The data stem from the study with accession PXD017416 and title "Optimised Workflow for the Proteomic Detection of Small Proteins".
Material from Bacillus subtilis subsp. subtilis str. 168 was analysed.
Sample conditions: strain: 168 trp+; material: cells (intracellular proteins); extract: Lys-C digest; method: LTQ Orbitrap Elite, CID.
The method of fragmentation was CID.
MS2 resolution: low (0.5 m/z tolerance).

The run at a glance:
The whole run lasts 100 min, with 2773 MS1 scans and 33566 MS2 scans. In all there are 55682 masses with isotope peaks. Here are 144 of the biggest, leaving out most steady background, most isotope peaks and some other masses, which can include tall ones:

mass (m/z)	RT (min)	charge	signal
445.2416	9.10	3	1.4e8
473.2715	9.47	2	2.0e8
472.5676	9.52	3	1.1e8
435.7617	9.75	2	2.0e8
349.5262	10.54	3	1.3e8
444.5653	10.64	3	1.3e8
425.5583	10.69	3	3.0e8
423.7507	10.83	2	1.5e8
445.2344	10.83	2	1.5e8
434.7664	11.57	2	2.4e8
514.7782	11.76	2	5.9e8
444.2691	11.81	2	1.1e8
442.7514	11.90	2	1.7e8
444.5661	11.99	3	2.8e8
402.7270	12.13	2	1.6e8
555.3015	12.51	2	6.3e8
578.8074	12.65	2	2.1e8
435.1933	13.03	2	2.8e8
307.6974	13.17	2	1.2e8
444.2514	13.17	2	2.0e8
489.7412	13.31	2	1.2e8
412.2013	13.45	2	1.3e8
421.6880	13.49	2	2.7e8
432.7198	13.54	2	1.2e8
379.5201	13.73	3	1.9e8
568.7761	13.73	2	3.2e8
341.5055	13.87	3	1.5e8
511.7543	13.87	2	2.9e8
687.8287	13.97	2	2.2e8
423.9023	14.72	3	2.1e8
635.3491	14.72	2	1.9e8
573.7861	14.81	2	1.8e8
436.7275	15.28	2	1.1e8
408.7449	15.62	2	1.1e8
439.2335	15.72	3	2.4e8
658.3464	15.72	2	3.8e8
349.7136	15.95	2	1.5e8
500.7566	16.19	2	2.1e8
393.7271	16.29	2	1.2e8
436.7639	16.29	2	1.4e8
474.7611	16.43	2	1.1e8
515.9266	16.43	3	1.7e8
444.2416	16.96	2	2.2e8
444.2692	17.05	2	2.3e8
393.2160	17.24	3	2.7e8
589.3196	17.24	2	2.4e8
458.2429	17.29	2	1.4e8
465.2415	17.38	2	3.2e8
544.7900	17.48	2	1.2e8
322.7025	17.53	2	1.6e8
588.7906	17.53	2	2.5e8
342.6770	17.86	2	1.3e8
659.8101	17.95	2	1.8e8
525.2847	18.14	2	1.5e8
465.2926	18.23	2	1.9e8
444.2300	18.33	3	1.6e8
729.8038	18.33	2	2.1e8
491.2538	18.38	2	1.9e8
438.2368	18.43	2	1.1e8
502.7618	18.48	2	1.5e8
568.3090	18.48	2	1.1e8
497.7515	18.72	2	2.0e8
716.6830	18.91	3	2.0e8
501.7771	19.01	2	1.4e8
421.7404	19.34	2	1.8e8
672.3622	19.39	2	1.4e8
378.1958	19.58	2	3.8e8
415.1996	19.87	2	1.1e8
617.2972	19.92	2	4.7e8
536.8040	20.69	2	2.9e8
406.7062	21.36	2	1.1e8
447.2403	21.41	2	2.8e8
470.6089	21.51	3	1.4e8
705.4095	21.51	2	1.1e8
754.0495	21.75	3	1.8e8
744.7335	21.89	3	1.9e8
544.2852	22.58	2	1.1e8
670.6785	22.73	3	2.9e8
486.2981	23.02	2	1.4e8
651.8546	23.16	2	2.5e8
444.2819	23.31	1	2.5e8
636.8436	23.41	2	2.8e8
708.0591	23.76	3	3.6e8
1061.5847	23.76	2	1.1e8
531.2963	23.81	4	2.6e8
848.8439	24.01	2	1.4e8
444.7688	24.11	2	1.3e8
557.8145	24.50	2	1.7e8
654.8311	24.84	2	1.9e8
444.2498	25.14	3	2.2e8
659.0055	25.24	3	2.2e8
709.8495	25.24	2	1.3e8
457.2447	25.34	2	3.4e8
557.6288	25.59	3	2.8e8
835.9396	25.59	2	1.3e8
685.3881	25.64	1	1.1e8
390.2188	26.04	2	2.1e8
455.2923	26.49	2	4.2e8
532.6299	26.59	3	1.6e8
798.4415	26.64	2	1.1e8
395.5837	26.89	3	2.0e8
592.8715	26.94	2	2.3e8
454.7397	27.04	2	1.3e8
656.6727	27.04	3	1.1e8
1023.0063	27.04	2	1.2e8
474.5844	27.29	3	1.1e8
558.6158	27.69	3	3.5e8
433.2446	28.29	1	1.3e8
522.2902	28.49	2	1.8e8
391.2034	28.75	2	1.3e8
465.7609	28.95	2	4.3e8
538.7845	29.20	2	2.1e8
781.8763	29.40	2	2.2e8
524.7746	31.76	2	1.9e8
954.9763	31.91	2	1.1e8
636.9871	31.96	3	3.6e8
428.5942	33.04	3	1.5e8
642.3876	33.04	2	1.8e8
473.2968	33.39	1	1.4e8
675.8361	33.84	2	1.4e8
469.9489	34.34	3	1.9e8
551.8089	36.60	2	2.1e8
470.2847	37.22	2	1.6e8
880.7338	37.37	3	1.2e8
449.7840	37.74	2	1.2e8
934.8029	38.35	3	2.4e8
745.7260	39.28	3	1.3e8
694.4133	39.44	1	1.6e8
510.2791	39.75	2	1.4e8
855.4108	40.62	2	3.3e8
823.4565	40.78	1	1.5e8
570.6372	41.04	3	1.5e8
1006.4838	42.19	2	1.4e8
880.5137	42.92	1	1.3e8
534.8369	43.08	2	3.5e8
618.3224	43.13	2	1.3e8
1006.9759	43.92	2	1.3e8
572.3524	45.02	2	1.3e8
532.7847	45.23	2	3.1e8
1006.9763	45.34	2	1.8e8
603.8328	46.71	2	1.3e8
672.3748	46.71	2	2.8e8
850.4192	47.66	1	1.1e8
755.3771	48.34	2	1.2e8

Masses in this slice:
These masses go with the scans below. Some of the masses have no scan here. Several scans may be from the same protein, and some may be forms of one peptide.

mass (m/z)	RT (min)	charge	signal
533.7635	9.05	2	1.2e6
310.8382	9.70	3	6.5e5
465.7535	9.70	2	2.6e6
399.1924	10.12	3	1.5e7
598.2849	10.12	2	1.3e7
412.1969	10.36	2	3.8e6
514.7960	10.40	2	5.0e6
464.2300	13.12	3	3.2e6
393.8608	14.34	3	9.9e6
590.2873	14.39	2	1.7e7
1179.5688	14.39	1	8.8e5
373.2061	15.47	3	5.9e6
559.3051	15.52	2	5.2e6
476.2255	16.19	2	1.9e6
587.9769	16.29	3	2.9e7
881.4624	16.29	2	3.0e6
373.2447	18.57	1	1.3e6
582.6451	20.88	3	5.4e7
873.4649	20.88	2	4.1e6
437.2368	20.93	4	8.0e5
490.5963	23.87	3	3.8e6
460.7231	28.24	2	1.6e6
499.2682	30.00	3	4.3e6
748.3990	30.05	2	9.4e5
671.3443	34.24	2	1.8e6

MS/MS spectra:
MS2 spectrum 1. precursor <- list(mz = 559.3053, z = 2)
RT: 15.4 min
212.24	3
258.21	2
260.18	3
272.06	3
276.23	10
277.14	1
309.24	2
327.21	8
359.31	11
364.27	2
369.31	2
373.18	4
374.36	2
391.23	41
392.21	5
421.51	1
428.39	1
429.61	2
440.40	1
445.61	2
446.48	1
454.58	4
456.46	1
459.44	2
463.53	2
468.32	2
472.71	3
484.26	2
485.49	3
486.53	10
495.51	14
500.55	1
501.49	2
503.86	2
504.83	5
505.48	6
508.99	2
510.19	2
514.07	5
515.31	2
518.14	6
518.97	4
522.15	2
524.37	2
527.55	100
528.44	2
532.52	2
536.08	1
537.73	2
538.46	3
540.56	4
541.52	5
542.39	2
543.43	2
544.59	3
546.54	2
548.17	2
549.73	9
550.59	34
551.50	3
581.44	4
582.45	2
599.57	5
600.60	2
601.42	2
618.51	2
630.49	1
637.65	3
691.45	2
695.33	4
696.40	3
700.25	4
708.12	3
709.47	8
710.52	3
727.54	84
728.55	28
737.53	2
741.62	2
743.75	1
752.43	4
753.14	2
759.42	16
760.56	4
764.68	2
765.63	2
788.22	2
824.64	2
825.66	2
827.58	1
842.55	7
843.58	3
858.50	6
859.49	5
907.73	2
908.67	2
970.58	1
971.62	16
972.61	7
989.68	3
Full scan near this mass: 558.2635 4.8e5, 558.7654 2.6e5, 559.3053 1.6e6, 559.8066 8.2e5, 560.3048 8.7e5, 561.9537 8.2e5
Interpretation: M[+15.9949]KDPRDVLK (firm, 99%)
From: Large ribosomal subunit protein uL23 (rplW, P42924)
Matched peaks: 260.18: y2, 276.23: b2, 359.31: y3, 364.27: y6(2+), 373.18: b3-H2O, 391.23: b3, 392.21: b3 iso1, 550.59: precursor-H2O(2+), 709.47: y6-H2O, 727.54: y6, 728.55: y6 iso1, 759.42: b6, 760.56: b6 iso1, 842.55: y7, 843.58: y7 iso1, 858.50: b7, 971.62: b8, 972.61: b8 iso1

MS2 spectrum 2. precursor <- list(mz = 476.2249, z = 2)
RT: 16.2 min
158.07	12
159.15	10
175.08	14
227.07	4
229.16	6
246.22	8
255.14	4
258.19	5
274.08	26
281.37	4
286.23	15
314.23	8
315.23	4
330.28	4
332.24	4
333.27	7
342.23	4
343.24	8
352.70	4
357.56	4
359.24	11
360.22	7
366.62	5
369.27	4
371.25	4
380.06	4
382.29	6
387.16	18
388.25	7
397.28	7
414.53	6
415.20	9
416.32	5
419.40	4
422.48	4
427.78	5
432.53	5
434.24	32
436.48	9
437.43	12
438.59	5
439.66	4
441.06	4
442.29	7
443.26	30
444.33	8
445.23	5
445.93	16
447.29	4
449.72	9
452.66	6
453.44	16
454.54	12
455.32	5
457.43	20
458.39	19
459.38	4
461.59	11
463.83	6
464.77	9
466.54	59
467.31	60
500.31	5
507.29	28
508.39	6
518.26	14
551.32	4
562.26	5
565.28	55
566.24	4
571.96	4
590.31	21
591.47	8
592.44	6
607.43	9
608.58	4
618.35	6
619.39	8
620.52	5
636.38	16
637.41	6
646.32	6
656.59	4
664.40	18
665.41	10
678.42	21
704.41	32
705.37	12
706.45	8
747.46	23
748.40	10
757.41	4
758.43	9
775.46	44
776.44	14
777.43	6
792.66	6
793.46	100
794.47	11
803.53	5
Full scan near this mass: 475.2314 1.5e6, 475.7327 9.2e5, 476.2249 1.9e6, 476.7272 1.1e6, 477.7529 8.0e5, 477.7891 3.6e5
Interpretation: SADLMTE[+57.0215]K (fair, 70%); alternatively something unlisted (speculative, 30%)
From: Large ribosomal subunit protein uL23 (rplW, P42924), if the peptide is right
Matched peaks: 246.22: a3, 274.08: b3, 333.27: y2, 359.24: a4, 369.27: b4-H2O, 387.16: b4, 434.24: y3, 467.31: precursor-H2O(2+), 500.31: b5-H2O, 518.26: b5, 565.28: y4, 566.24: y4 iso1, 619.39: b6, 678.42: y5, 793.46: y6, 794.47: y6 iso1

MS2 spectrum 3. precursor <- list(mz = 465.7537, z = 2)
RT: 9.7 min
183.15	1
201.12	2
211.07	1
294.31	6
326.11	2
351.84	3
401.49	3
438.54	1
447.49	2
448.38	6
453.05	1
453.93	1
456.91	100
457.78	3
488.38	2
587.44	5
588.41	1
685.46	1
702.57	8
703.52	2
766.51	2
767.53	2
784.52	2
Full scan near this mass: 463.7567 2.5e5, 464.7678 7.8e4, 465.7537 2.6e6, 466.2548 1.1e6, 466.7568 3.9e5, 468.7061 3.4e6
Interpretation: EVDVRANK (firm, 99%)
From: Large ribosomal subunit protein uL23 (rplW, P42924)
Matched peaks: 294.31: y5(2+), 351.84: y6(2+), 401.49: y7(2+), 456.91: precursor-H2O(2+), 587.44: y5, 588.41: y5 iso1, 702.57: y6, 703.52: y6 iso1, 766.51: b7-H2O

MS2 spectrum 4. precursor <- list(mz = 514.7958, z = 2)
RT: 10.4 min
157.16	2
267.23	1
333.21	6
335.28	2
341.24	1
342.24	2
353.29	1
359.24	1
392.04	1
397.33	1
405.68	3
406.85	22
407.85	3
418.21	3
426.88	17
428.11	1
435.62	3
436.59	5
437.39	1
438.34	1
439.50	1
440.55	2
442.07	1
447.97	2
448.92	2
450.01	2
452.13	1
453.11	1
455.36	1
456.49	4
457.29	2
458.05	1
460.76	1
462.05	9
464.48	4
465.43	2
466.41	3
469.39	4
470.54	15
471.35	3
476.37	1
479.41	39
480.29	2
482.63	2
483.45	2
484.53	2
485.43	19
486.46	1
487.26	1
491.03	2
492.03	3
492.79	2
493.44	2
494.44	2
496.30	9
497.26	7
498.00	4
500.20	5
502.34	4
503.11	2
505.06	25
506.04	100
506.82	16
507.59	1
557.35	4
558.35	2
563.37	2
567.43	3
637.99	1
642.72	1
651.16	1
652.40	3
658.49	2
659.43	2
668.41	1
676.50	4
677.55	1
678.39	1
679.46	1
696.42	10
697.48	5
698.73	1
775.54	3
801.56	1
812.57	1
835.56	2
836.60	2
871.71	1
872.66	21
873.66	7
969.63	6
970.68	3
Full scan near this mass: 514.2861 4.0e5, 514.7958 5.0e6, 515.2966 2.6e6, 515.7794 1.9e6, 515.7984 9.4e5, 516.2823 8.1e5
Interpretation: RPVITERSA (firm, 99%)
From: Large ribosomal subunit protein uL23 (rplW, P42924)
Matched peaks: 333.21: y3, 335.28: b3-H2O, 426.88: b7(2+), 462.05: y4, 466.41: b4, 470.54: b8(2+), 506.04: precursor-H2O(2+), 567.43: b5, 659.43: y6-NH3, 676.50: y6, 677.55: y6 iso1, 696.42: b6, 697.48: b6 iso1, 775.54: y7, 835.56: b7-NH3, 872.66: y8, 873.66: y8 iso1

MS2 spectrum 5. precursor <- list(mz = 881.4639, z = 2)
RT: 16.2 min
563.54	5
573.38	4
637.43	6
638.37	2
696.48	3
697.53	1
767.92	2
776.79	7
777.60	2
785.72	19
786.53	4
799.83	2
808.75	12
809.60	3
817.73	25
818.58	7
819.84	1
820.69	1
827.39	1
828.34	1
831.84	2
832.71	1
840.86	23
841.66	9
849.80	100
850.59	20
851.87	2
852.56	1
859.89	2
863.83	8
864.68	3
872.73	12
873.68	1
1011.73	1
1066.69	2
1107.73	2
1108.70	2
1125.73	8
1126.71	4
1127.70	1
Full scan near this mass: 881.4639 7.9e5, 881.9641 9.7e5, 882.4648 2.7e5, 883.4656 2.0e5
Interpretation: RPVITERSADLM[+15.9949]TEK (good, 90%)
From: Large ribosomal subunit protein uL23 (rplW, P42924)
Matched peaks: 563.54: b10(2+), 637.43: y5, 638.37: y5 iso1, 696.48: b6, 697.53: b6 iso1, 808.75: b14(2+), 872.73: precursor-H2O(2+), 1108.70: b10-NH3, 1125.73: b10, 1126.71: b10 iso1

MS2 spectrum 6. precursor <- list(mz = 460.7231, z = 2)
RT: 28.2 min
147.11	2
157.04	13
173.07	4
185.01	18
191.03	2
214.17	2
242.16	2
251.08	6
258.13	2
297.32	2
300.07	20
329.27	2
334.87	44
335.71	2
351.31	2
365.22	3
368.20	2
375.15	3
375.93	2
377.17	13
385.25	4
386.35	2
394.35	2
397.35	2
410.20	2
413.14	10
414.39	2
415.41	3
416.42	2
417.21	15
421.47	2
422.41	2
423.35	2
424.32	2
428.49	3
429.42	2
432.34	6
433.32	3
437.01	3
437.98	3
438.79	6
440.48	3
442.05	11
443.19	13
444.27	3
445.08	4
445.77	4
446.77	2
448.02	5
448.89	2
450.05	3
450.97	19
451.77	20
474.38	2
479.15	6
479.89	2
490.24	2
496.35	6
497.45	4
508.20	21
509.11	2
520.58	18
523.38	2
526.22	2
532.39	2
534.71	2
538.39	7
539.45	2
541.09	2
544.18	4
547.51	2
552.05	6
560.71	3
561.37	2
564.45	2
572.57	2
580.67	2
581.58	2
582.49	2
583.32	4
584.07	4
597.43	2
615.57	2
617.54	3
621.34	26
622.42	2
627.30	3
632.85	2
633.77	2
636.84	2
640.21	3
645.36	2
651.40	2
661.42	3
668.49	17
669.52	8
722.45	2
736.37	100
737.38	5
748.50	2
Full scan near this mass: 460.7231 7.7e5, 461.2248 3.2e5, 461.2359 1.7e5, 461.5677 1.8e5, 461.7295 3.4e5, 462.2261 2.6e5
Interpretation: [+26.0157]-SADLMTEK (fair, 75%); alternatively something unlisted (speculative, 25%)
From: Large ribosomal subunit protein uL23 (rplW, P42924), if the peptide is right
Matched peaks: 157.04: a2, 185.01: b2, 300.07: b3, 377.17: y3, 413.14: b4, 451.77: precursor-H2O(2+), 490.24: y4-H2O, 508.20: y4, 509.11: y4 iso1, 544.18: b5, 621.34: y5, 622.42: y5 iso1, 627.30: b6-H2O, 736.37: y6, 737.38: y6 iso1

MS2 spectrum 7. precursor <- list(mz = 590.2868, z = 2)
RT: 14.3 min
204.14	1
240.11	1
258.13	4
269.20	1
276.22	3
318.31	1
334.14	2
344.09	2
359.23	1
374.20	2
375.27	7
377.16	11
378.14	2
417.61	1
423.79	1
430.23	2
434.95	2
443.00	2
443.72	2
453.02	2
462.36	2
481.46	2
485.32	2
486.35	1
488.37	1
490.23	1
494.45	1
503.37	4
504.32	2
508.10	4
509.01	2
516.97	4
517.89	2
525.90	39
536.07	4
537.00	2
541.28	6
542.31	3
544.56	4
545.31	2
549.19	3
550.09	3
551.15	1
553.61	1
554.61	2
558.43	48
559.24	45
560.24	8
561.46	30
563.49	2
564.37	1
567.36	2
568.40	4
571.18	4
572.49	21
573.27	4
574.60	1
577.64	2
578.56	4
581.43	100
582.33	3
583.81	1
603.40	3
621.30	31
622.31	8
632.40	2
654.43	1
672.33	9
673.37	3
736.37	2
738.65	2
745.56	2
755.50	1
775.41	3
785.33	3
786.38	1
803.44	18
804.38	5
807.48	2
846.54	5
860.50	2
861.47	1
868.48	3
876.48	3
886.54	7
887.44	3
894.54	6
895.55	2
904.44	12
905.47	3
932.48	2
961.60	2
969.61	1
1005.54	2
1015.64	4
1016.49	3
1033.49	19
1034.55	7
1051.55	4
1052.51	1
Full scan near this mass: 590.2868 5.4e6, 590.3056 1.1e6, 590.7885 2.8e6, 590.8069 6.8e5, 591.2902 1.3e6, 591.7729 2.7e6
Interpretation: ERSADLMTEK (firm, 99%)
From: Large ribosomal subunit protein uL23 (rplW, P42924)
Matched peaks: 276.22: y2, 377.16: y3, 378.14: y3 iso1, 525.90: y9(2+), 541.28: b5-H2O, 581.43: precursor-H2O(2+), 603.40: y5-H2O, 621.30: y5, 622.31: y5 iso1, 672.33: b6, 673.37: b6 iso1, 775.41: a7, 785.33: b7-H2O, 803.44: b7, 804.38: b7 iso1, 894.54: y8, 895.55: y8 iso1, 904.44: b8, 905.47: b8 iso1, 1033.49: b9, 1034.55: b9 iso1

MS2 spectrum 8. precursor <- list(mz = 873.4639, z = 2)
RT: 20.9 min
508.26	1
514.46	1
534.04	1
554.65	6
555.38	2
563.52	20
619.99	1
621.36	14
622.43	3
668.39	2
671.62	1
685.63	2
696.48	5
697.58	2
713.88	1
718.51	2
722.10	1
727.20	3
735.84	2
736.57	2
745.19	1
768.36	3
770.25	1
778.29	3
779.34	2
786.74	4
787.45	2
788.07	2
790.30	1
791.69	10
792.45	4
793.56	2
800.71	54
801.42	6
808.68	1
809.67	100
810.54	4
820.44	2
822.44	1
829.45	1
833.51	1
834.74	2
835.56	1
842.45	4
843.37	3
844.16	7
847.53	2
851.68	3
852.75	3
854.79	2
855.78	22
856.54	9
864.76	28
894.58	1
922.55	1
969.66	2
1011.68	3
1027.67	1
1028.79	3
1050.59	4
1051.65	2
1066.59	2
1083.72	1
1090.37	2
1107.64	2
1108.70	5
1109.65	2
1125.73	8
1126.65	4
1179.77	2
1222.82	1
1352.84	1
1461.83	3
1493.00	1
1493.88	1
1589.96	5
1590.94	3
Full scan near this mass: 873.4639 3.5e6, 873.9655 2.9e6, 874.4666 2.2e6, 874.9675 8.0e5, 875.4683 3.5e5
Against scan 5, the neutral mass is about 16.00 Da lighter. Recurring here: that scan's b6, b10 and b10(2+). Moved by the same mass, divided by the ion's charge: scan 5's b14(2+) to 800.71, y5 to 621.36.
Interpretation: RPVITERSADLMTEK (firm, 99%)
From: Large ribosomal subunit protein uL23 (rplW, P42924)
Matched peaks: 563.52: b10(2+), 621.36: y5, 622.43: y5 iso1, 696.48: b6, 697.58: b6 iso1, 736.57: y6, 791.69: b14-H2O(2+), 800.71: b14(2+), 864.76: precursor-H2O(2+), 1050.59: y9, 1051.65: y9 iso1, 1107.64: b10-H2O, 1108.70: b10-NH3, 1109.65: b10-NH3 iso1, 1125.73: b10, 1126.65: b10 iso1, 1589.96: y14, 1590.94: y14 iso1

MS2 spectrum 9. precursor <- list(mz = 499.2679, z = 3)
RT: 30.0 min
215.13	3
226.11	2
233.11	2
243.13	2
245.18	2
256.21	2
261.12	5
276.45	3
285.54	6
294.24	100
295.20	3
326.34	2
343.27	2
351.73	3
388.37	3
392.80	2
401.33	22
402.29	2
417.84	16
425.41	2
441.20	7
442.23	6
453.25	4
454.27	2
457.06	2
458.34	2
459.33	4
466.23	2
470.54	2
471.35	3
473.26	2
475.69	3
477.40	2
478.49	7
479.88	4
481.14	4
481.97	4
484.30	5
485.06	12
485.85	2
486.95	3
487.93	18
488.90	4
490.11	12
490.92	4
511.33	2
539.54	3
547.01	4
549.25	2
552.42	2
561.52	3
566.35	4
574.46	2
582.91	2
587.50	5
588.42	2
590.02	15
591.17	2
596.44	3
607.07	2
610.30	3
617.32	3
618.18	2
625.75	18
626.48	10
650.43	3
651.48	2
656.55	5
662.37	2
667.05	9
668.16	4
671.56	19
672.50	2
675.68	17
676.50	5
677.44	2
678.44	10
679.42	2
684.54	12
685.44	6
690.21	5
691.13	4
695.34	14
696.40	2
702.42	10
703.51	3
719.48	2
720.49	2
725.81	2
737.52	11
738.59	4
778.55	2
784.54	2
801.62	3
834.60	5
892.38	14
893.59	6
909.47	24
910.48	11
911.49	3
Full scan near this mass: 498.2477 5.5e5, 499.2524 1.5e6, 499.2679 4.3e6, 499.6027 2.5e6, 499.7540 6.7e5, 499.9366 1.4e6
Against scan 3, this peptide measures about 565.29 Da heavier. Shared peaks include scan 3's y5, y5(2+) and y6.
Interpretation: [+26.0157]-KYTFEVDVRANK (good, 85%); alternatively something unlisted (speculative, 15%)
From: Large ribosomal subunit protein uL23 (rplW, P42924)
Matched peaks: 261.12: y2, 294.24: y5(2+), 401.33: y7(2+) or b3-H2O, 566.35: b4, 587.50: y5, 588.42: y5 iso1, 590.02: y10(2+), 671.56: y11(2+), 675.68: b11(2+), 678.44: b5-NH3, 679.42: b5-NH3 iso1, 695.34: b5, 696.40: b5 iso1, 702.42: y6, 703.51: y6 iso1, 909.47: b7, 910.48: b7 iso1

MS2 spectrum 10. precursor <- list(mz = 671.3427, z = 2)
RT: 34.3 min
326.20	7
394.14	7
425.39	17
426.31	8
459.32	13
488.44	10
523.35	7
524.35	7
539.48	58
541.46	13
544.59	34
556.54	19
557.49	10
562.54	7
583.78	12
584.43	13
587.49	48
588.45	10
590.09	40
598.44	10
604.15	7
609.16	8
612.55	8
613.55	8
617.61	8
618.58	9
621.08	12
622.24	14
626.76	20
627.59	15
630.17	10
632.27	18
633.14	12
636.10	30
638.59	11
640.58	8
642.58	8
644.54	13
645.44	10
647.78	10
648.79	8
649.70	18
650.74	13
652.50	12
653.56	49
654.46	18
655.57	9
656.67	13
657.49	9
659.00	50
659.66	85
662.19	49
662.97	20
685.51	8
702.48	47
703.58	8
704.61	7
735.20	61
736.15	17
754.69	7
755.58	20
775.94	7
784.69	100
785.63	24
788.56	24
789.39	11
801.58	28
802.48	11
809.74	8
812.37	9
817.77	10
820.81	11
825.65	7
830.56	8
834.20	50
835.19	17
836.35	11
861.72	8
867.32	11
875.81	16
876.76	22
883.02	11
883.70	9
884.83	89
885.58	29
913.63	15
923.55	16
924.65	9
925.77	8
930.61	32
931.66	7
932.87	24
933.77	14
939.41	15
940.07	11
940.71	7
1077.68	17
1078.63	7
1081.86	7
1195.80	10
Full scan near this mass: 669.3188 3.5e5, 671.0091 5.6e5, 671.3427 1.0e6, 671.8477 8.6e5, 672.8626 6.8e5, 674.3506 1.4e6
Relative to scan 9, the neutral mass is about 154.11 Da lighter. The peaks in common include that scan's y5, y6 and y10(2+).
Interpretation: YTFEVDVRANK (firm, 99%)
From: Large ribosomal subunit protein uL23 (rplW, P42924)
Matched peaks: 394.14: b3-H2O, 488.44: y4, 523.35: b4-H2O, 539.48: y9(2+), 541.46: b4 or b9(2+), 587.49: y5, 588.45: y5 iso1, 590.09: y10(2+), 662.19: precursor-H2O(2+), 685.51: y6-NH3, 702.48: y6, 703.58: y6 iso1, 801.58: y7, 802.48: y7 iso1, 930.61: y8, 931.66: y8 iso1, 1077.68: y9, 1078.63: y9 iso1

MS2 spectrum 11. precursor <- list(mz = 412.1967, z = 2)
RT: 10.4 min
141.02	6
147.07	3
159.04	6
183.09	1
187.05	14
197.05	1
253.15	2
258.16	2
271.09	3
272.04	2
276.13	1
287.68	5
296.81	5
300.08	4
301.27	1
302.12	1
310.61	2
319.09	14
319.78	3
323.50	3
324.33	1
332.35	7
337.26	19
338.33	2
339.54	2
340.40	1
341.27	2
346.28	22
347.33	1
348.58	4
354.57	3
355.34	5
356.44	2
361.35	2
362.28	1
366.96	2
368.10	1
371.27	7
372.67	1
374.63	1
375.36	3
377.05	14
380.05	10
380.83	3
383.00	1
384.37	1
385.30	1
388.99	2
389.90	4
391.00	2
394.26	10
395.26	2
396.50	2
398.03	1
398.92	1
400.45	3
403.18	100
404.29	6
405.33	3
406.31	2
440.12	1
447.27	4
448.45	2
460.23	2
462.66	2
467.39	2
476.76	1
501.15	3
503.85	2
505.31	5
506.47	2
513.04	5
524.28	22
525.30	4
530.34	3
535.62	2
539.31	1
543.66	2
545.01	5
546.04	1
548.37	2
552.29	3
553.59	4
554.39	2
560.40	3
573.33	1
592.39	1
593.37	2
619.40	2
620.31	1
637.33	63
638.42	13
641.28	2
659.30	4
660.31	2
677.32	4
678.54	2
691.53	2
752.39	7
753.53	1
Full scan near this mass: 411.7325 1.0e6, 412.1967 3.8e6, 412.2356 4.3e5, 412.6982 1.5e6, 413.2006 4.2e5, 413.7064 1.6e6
Interpretation: ADLM[+15.9949]TEK (firm, 99%)
From: Large ribosomal subunit protein uL23 (rplW, P42924)
Matched peaks: 147.07: y1, 159.04: a2, 187.05: b2, 300.08: b3, 319.09: y5(2+), 377.05: y3 or y6(2+), 403.18: precursor-H2O(2+), 447.27: b4, 448.45: b4 iso1, 524.28: y4, 525.30: y4 iso1, 637.33: y5, 638.42: y5 iso1, 659.30: b6-H2O, 660.31: b6-H2O iso1, 677.32: b6, 752.39: y6, 753.53: y6 iso1

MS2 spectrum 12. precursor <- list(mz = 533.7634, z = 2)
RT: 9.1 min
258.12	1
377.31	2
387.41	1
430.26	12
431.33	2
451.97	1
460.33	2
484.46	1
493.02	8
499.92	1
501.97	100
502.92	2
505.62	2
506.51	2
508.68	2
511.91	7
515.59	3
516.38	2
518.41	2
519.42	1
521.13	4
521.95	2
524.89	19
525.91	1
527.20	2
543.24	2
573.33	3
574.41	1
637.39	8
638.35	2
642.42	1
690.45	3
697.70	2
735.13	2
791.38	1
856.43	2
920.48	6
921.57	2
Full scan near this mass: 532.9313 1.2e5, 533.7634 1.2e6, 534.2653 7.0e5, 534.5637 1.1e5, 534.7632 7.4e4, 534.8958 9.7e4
Against scan 11, the neutral mass is about 243.13 Da heavier. Shared peaks include scan 11's y5. Shifted by that mass: scan 11's b2 to 430.26 (b4 here), b4 to 690.45 (b6 here), b6 to 920.48 (b8 here).
Interpretation: RSADLM[+15.9949]TEK (firm, 99%)
From: Large ribosomal subunit protein uL23 (rplW, P42924)
Matched peaks: 430.26: b4, 431.33: b4 iso1, 524.89: precursor-H2O(2+), 637.39: y5, 638.35: y5 iso1, 690.45: b6, 920.48: b8, 921.57: b8 iso1

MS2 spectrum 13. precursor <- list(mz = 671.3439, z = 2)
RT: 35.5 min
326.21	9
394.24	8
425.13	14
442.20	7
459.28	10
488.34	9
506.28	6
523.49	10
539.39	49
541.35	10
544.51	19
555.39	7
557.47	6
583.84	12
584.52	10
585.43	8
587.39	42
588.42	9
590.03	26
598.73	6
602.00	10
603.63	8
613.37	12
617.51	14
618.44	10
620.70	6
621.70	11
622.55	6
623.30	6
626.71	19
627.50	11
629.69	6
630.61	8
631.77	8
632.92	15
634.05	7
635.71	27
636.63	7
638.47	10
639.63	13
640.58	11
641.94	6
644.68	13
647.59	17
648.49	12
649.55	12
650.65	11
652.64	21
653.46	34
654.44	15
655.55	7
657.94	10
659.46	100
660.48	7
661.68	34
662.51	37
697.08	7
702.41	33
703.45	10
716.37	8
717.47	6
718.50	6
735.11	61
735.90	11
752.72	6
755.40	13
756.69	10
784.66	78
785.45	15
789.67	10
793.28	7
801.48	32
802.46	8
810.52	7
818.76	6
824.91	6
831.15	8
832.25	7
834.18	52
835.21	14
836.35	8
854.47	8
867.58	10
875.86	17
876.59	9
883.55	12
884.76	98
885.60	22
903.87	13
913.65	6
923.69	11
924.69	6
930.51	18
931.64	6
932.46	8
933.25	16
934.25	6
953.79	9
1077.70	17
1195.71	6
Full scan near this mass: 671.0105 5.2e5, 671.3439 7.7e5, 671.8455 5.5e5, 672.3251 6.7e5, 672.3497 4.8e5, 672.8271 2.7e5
The same precursor as scan 10. Shared peaks include that scan's y4, y5, y6, y7, y8, y9 and y9(2+).
Interpretation: YTFEVDVRANK (firm, 99%)
From: Large ribosomal subunit protein uL23 (rplW, P42924)
Matched peaks: 394.24: b3-H2O, 488.34: y4, 539.39: y9(2+), 541.35: b4 or b9(2+), 587.39: y5, 588.42: y5 iso1, 662.51: precursor-H2O(2+), 702.41: y6, 703.45: y6 iso1, 755.40: b6, 801.48: y7, 802.46: y7 iso1, 854.47: b7, 930.51: y8, 931.64: y8 iso1, 1077.70: y9, 1195.71: b10

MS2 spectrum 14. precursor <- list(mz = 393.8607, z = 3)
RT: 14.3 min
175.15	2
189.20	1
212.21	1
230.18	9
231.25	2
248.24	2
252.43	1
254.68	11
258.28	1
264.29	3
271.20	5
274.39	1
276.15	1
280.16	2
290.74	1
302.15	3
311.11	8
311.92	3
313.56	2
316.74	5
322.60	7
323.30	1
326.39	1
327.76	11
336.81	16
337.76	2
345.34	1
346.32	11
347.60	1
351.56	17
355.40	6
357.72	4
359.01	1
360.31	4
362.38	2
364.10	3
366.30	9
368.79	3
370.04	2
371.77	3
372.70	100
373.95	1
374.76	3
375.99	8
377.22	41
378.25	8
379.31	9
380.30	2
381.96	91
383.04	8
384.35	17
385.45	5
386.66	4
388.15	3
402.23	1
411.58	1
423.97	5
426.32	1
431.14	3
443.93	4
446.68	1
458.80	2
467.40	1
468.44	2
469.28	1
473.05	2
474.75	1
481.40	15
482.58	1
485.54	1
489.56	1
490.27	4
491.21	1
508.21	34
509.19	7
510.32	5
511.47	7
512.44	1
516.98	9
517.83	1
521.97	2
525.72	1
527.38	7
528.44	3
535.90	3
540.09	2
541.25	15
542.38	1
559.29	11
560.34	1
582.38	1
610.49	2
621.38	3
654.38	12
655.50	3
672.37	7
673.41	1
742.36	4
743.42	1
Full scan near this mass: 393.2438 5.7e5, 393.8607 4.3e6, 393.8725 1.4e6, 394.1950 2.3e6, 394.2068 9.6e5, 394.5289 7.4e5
The same neutral mass as scan 7, at another charge and at about the same time. The peaks in common include that scan's b6, y3 and y5.
Interpretation: ERSADLMTEK (firm, 99%)
From: Large ribosomal subunit protein uL23 (rplW, P42924)
Matched peaks: 254.68: y4(2+), 280.16: b5(2+), 327.76: b6-H2O(2+), 336.81: b6(2+), 368.79: y6(2+), 377.22: y3, 378.25: y3 iso1, 490.27: y4-H2O, 491.21: y4-H2O iso1, 508.21: y4, 509.19: y4 iso1, 516.98: y9-H2O(2+) or b9(2+), 541.25: b5-H2O, 542.38: b5-H2O iso1, 559.29: b5, 560.34: b5 iso1, 621.38: y5, 654.38: b6-H2O, 655.50: b6-H2O iso1, 672.37: b6, 673.41: b6 iso1

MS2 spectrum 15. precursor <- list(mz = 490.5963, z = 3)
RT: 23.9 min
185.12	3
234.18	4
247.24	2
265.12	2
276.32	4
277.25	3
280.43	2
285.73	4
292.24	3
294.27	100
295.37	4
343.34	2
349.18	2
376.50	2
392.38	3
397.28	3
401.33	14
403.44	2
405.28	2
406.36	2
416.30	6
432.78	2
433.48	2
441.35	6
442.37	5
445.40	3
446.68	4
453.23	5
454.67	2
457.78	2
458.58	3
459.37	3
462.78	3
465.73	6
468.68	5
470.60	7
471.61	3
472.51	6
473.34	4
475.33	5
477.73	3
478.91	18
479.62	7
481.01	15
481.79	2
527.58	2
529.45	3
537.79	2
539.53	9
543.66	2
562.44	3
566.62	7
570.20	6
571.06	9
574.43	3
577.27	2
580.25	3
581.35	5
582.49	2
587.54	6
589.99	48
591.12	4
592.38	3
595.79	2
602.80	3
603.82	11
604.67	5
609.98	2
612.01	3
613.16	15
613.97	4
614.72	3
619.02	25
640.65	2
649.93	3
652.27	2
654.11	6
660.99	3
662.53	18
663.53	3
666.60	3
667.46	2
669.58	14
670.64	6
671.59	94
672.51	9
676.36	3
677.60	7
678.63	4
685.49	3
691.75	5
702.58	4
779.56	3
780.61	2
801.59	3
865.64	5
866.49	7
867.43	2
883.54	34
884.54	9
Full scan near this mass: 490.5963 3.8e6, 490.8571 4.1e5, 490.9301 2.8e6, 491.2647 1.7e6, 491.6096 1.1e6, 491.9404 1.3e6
Compared with scan 9, the neutral mass is about 26.01 Da lighter. The peaks in common include that scan's y5, y5(2+), y6, y10(2+) and y11(2+). Moved by the same mass: that scan's b5 to 669.58, b7 to 883.54.
Interpretation: KYTFEVDVRANK (firm, 99%)
From: Large ribosomal subunit protein uL23 (rplW, P42924)
Matched peaks: 292.24: b2, 294.27: y5(2+), 401.33: y7(2+), 539.53: y9(2+), 587.54: y5, 589.99: y10(2+), 662.53: b11(2+) or y11-H2O(2+), 669.58: b5, 670.64: b5 iso1, 671.59: y11(2+), 702.58: y6, 801.59: y7, 883.54: b7, 884.54: b7 iso1

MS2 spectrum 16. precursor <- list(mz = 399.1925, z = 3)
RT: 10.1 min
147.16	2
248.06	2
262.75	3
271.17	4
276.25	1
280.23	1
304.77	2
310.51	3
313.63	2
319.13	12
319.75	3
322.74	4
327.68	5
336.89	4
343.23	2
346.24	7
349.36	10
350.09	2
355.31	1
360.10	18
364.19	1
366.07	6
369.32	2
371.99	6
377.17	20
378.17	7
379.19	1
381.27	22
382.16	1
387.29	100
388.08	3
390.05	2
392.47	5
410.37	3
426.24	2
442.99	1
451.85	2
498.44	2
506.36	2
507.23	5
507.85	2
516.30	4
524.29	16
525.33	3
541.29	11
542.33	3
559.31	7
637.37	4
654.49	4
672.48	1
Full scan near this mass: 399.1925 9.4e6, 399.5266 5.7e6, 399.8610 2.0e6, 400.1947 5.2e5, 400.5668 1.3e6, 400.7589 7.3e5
Compared with scan 14, this peptide measures about 16.00 Da heavier. The peaks in common include that scan's b5, b6(2+) and y3. Moved by the same mass: that scan's y4 to 524.29, y5 to 637.37.
Interpretation: ERSADLM[+15.9949]TEK (firm, 99%)
From: Large ribosomal subunit protein uL23 (rplW, P42924)
Matched peaks: 147.16: y1, 319.13: y5(2+), 336.89: b6(2+), 360.10: y3-NH3, 377.17: y3, 378.17: y3 iso1, 410.37: b7(2+), 426.24: b4-H2O, 507.23: y4-NH3, 524.29: y4, 541.29: b5-H2O, 542.33: b5-H2O iso1, 559.31: b5, 637.37: y5

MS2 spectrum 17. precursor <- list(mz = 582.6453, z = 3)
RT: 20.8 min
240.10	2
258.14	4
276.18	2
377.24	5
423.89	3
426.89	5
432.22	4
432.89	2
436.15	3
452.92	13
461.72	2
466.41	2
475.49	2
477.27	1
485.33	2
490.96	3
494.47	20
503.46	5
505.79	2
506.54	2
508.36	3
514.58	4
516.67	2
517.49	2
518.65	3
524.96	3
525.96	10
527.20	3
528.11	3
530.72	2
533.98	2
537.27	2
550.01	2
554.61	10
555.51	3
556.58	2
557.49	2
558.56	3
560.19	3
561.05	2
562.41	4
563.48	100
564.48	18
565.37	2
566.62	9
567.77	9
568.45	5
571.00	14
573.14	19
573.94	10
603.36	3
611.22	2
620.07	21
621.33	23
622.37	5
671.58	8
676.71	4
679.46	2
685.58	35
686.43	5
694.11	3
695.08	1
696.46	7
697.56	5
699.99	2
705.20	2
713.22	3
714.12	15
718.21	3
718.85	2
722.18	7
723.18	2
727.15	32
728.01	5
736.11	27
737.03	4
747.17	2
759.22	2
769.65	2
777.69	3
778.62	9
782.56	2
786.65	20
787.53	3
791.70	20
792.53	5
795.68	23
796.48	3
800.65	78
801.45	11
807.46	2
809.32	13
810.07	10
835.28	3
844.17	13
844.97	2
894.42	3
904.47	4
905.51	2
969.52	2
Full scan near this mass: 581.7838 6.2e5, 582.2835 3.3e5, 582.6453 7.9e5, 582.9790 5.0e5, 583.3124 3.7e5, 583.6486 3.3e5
Same neutral mass as scan 8, in a different charge state and at about the same time. Shared peaks include scan 8's b6, b10(2+), b14(2+) and y5.
Interpretation: RPVITERSADLMTEK (firm, 99%)
From: Large ribosomal subunit protein uL23 (rplW, P42924)
Matched peaks: 276.18: y2, 377.24: y3, 466.41: b4, 508.36: y4, 525.96: y9(2+), 563.48: b10(2+), 603.36: y5-H2O, 620.07: b11(2+), 621.33: y5, 622.37: y5 iso1, 685.58: b12(2+), 696.46: b6, 727.15: b13-H2O(2+), 736.11: b13(2+) or y6, 786.65: y14-H2O(2+), 791.70: b14-H2O(2+), 795.68: y14(2+), 800.65: b14(2+), 894.42: y8

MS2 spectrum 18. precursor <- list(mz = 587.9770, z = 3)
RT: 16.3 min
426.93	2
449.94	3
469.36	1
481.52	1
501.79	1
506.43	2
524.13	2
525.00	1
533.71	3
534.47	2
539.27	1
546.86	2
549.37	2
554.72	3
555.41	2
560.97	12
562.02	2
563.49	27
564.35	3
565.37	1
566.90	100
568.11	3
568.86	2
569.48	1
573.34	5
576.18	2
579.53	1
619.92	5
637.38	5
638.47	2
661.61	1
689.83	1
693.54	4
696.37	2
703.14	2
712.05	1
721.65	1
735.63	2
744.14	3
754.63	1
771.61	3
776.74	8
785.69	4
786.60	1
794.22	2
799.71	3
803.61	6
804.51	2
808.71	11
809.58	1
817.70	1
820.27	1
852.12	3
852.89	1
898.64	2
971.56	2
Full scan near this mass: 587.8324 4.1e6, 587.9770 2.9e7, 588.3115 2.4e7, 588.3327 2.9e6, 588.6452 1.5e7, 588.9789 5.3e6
Relative to scan 17, the neutral mass is about 16.00 Da heavier. Recurring here: scan 17's b10(2+) and b11(2+). Moved by the same mass, divided by the ion's charge: that scan's b14(2+) to 808.71, y9(2+) to 533.71.
Interpretation: RPVITERSADLM[+15.9949]TEK (firm, 99%)
From: Large ribosomal subunit protein uL23 (rplW, P42924)
Matched peaks: 533.71: y9(2+), 563.49: b10(2+), 566.90: b5, 619.92: b11(2+), 808.71: b14(2+)

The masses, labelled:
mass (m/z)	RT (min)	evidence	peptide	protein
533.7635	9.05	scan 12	RSADLM[+15.9949]TEK	rplW
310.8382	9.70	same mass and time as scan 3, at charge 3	EVDVRANK	rplW
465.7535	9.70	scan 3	EVDVRANK	rplW
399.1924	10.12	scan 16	ERSADLM[+15.9949]TEK	rplW
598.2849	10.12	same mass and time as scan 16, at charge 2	ERSADLM[+15.9949]TEK	rplW
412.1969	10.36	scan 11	ADLM[+15.9949]TEK	rplW
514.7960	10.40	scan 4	RPVITERSA	rplW
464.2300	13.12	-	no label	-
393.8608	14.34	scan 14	ERSADLMTEK	rplW
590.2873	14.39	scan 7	ERSADLMTEK	rplW
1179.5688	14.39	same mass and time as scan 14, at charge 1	ERSADLMTEK	rplW
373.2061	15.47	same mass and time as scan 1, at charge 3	M[+15.9949]KDPRDVLK	rplW
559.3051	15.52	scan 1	M[+15.9949]KDPRDVLK	rplW
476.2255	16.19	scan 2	SADLMTE[+57.0215]K (uncertain)	rplW, if the peptide is right
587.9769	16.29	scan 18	RPVITERSADLM[+15.9949]TEK	rplW
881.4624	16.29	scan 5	RPVITERSADLM[+15.9949]TEK	rplW
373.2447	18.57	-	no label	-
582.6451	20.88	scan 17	RPVITERSADLMTEK	rplW
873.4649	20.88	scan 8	RPVITERSADLMTEK	rplW
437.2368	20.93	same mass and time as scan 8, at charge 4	RPVITERSADLMTEK	rplW
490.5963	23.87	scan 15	KYTFEVDVRANK	rplW
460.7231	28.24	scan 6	[+26.0157]-SADLMTEK (uncertain)	rplW, if the peptide is right
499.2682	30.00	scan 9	[+26.0157]-KYTFEVDVRANK	rplW
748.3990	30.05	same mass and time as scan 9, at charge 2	[+26.0157]-KYTFEVDVRANK	rplW
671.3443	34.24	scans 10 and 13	YTFEVDVRANK	rplW

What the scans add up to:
- Scans 1, 3, 4, 5, 7, 8, 9, 10, 11, 12, 13, 14, 15, 16, 17 and 18: 9 peptides of Large ribosomal subunit protein uL23 (rplW, P42924). These scans cover residues 1-36 of its 95 residues. Scans 2 and 6 may belong here too.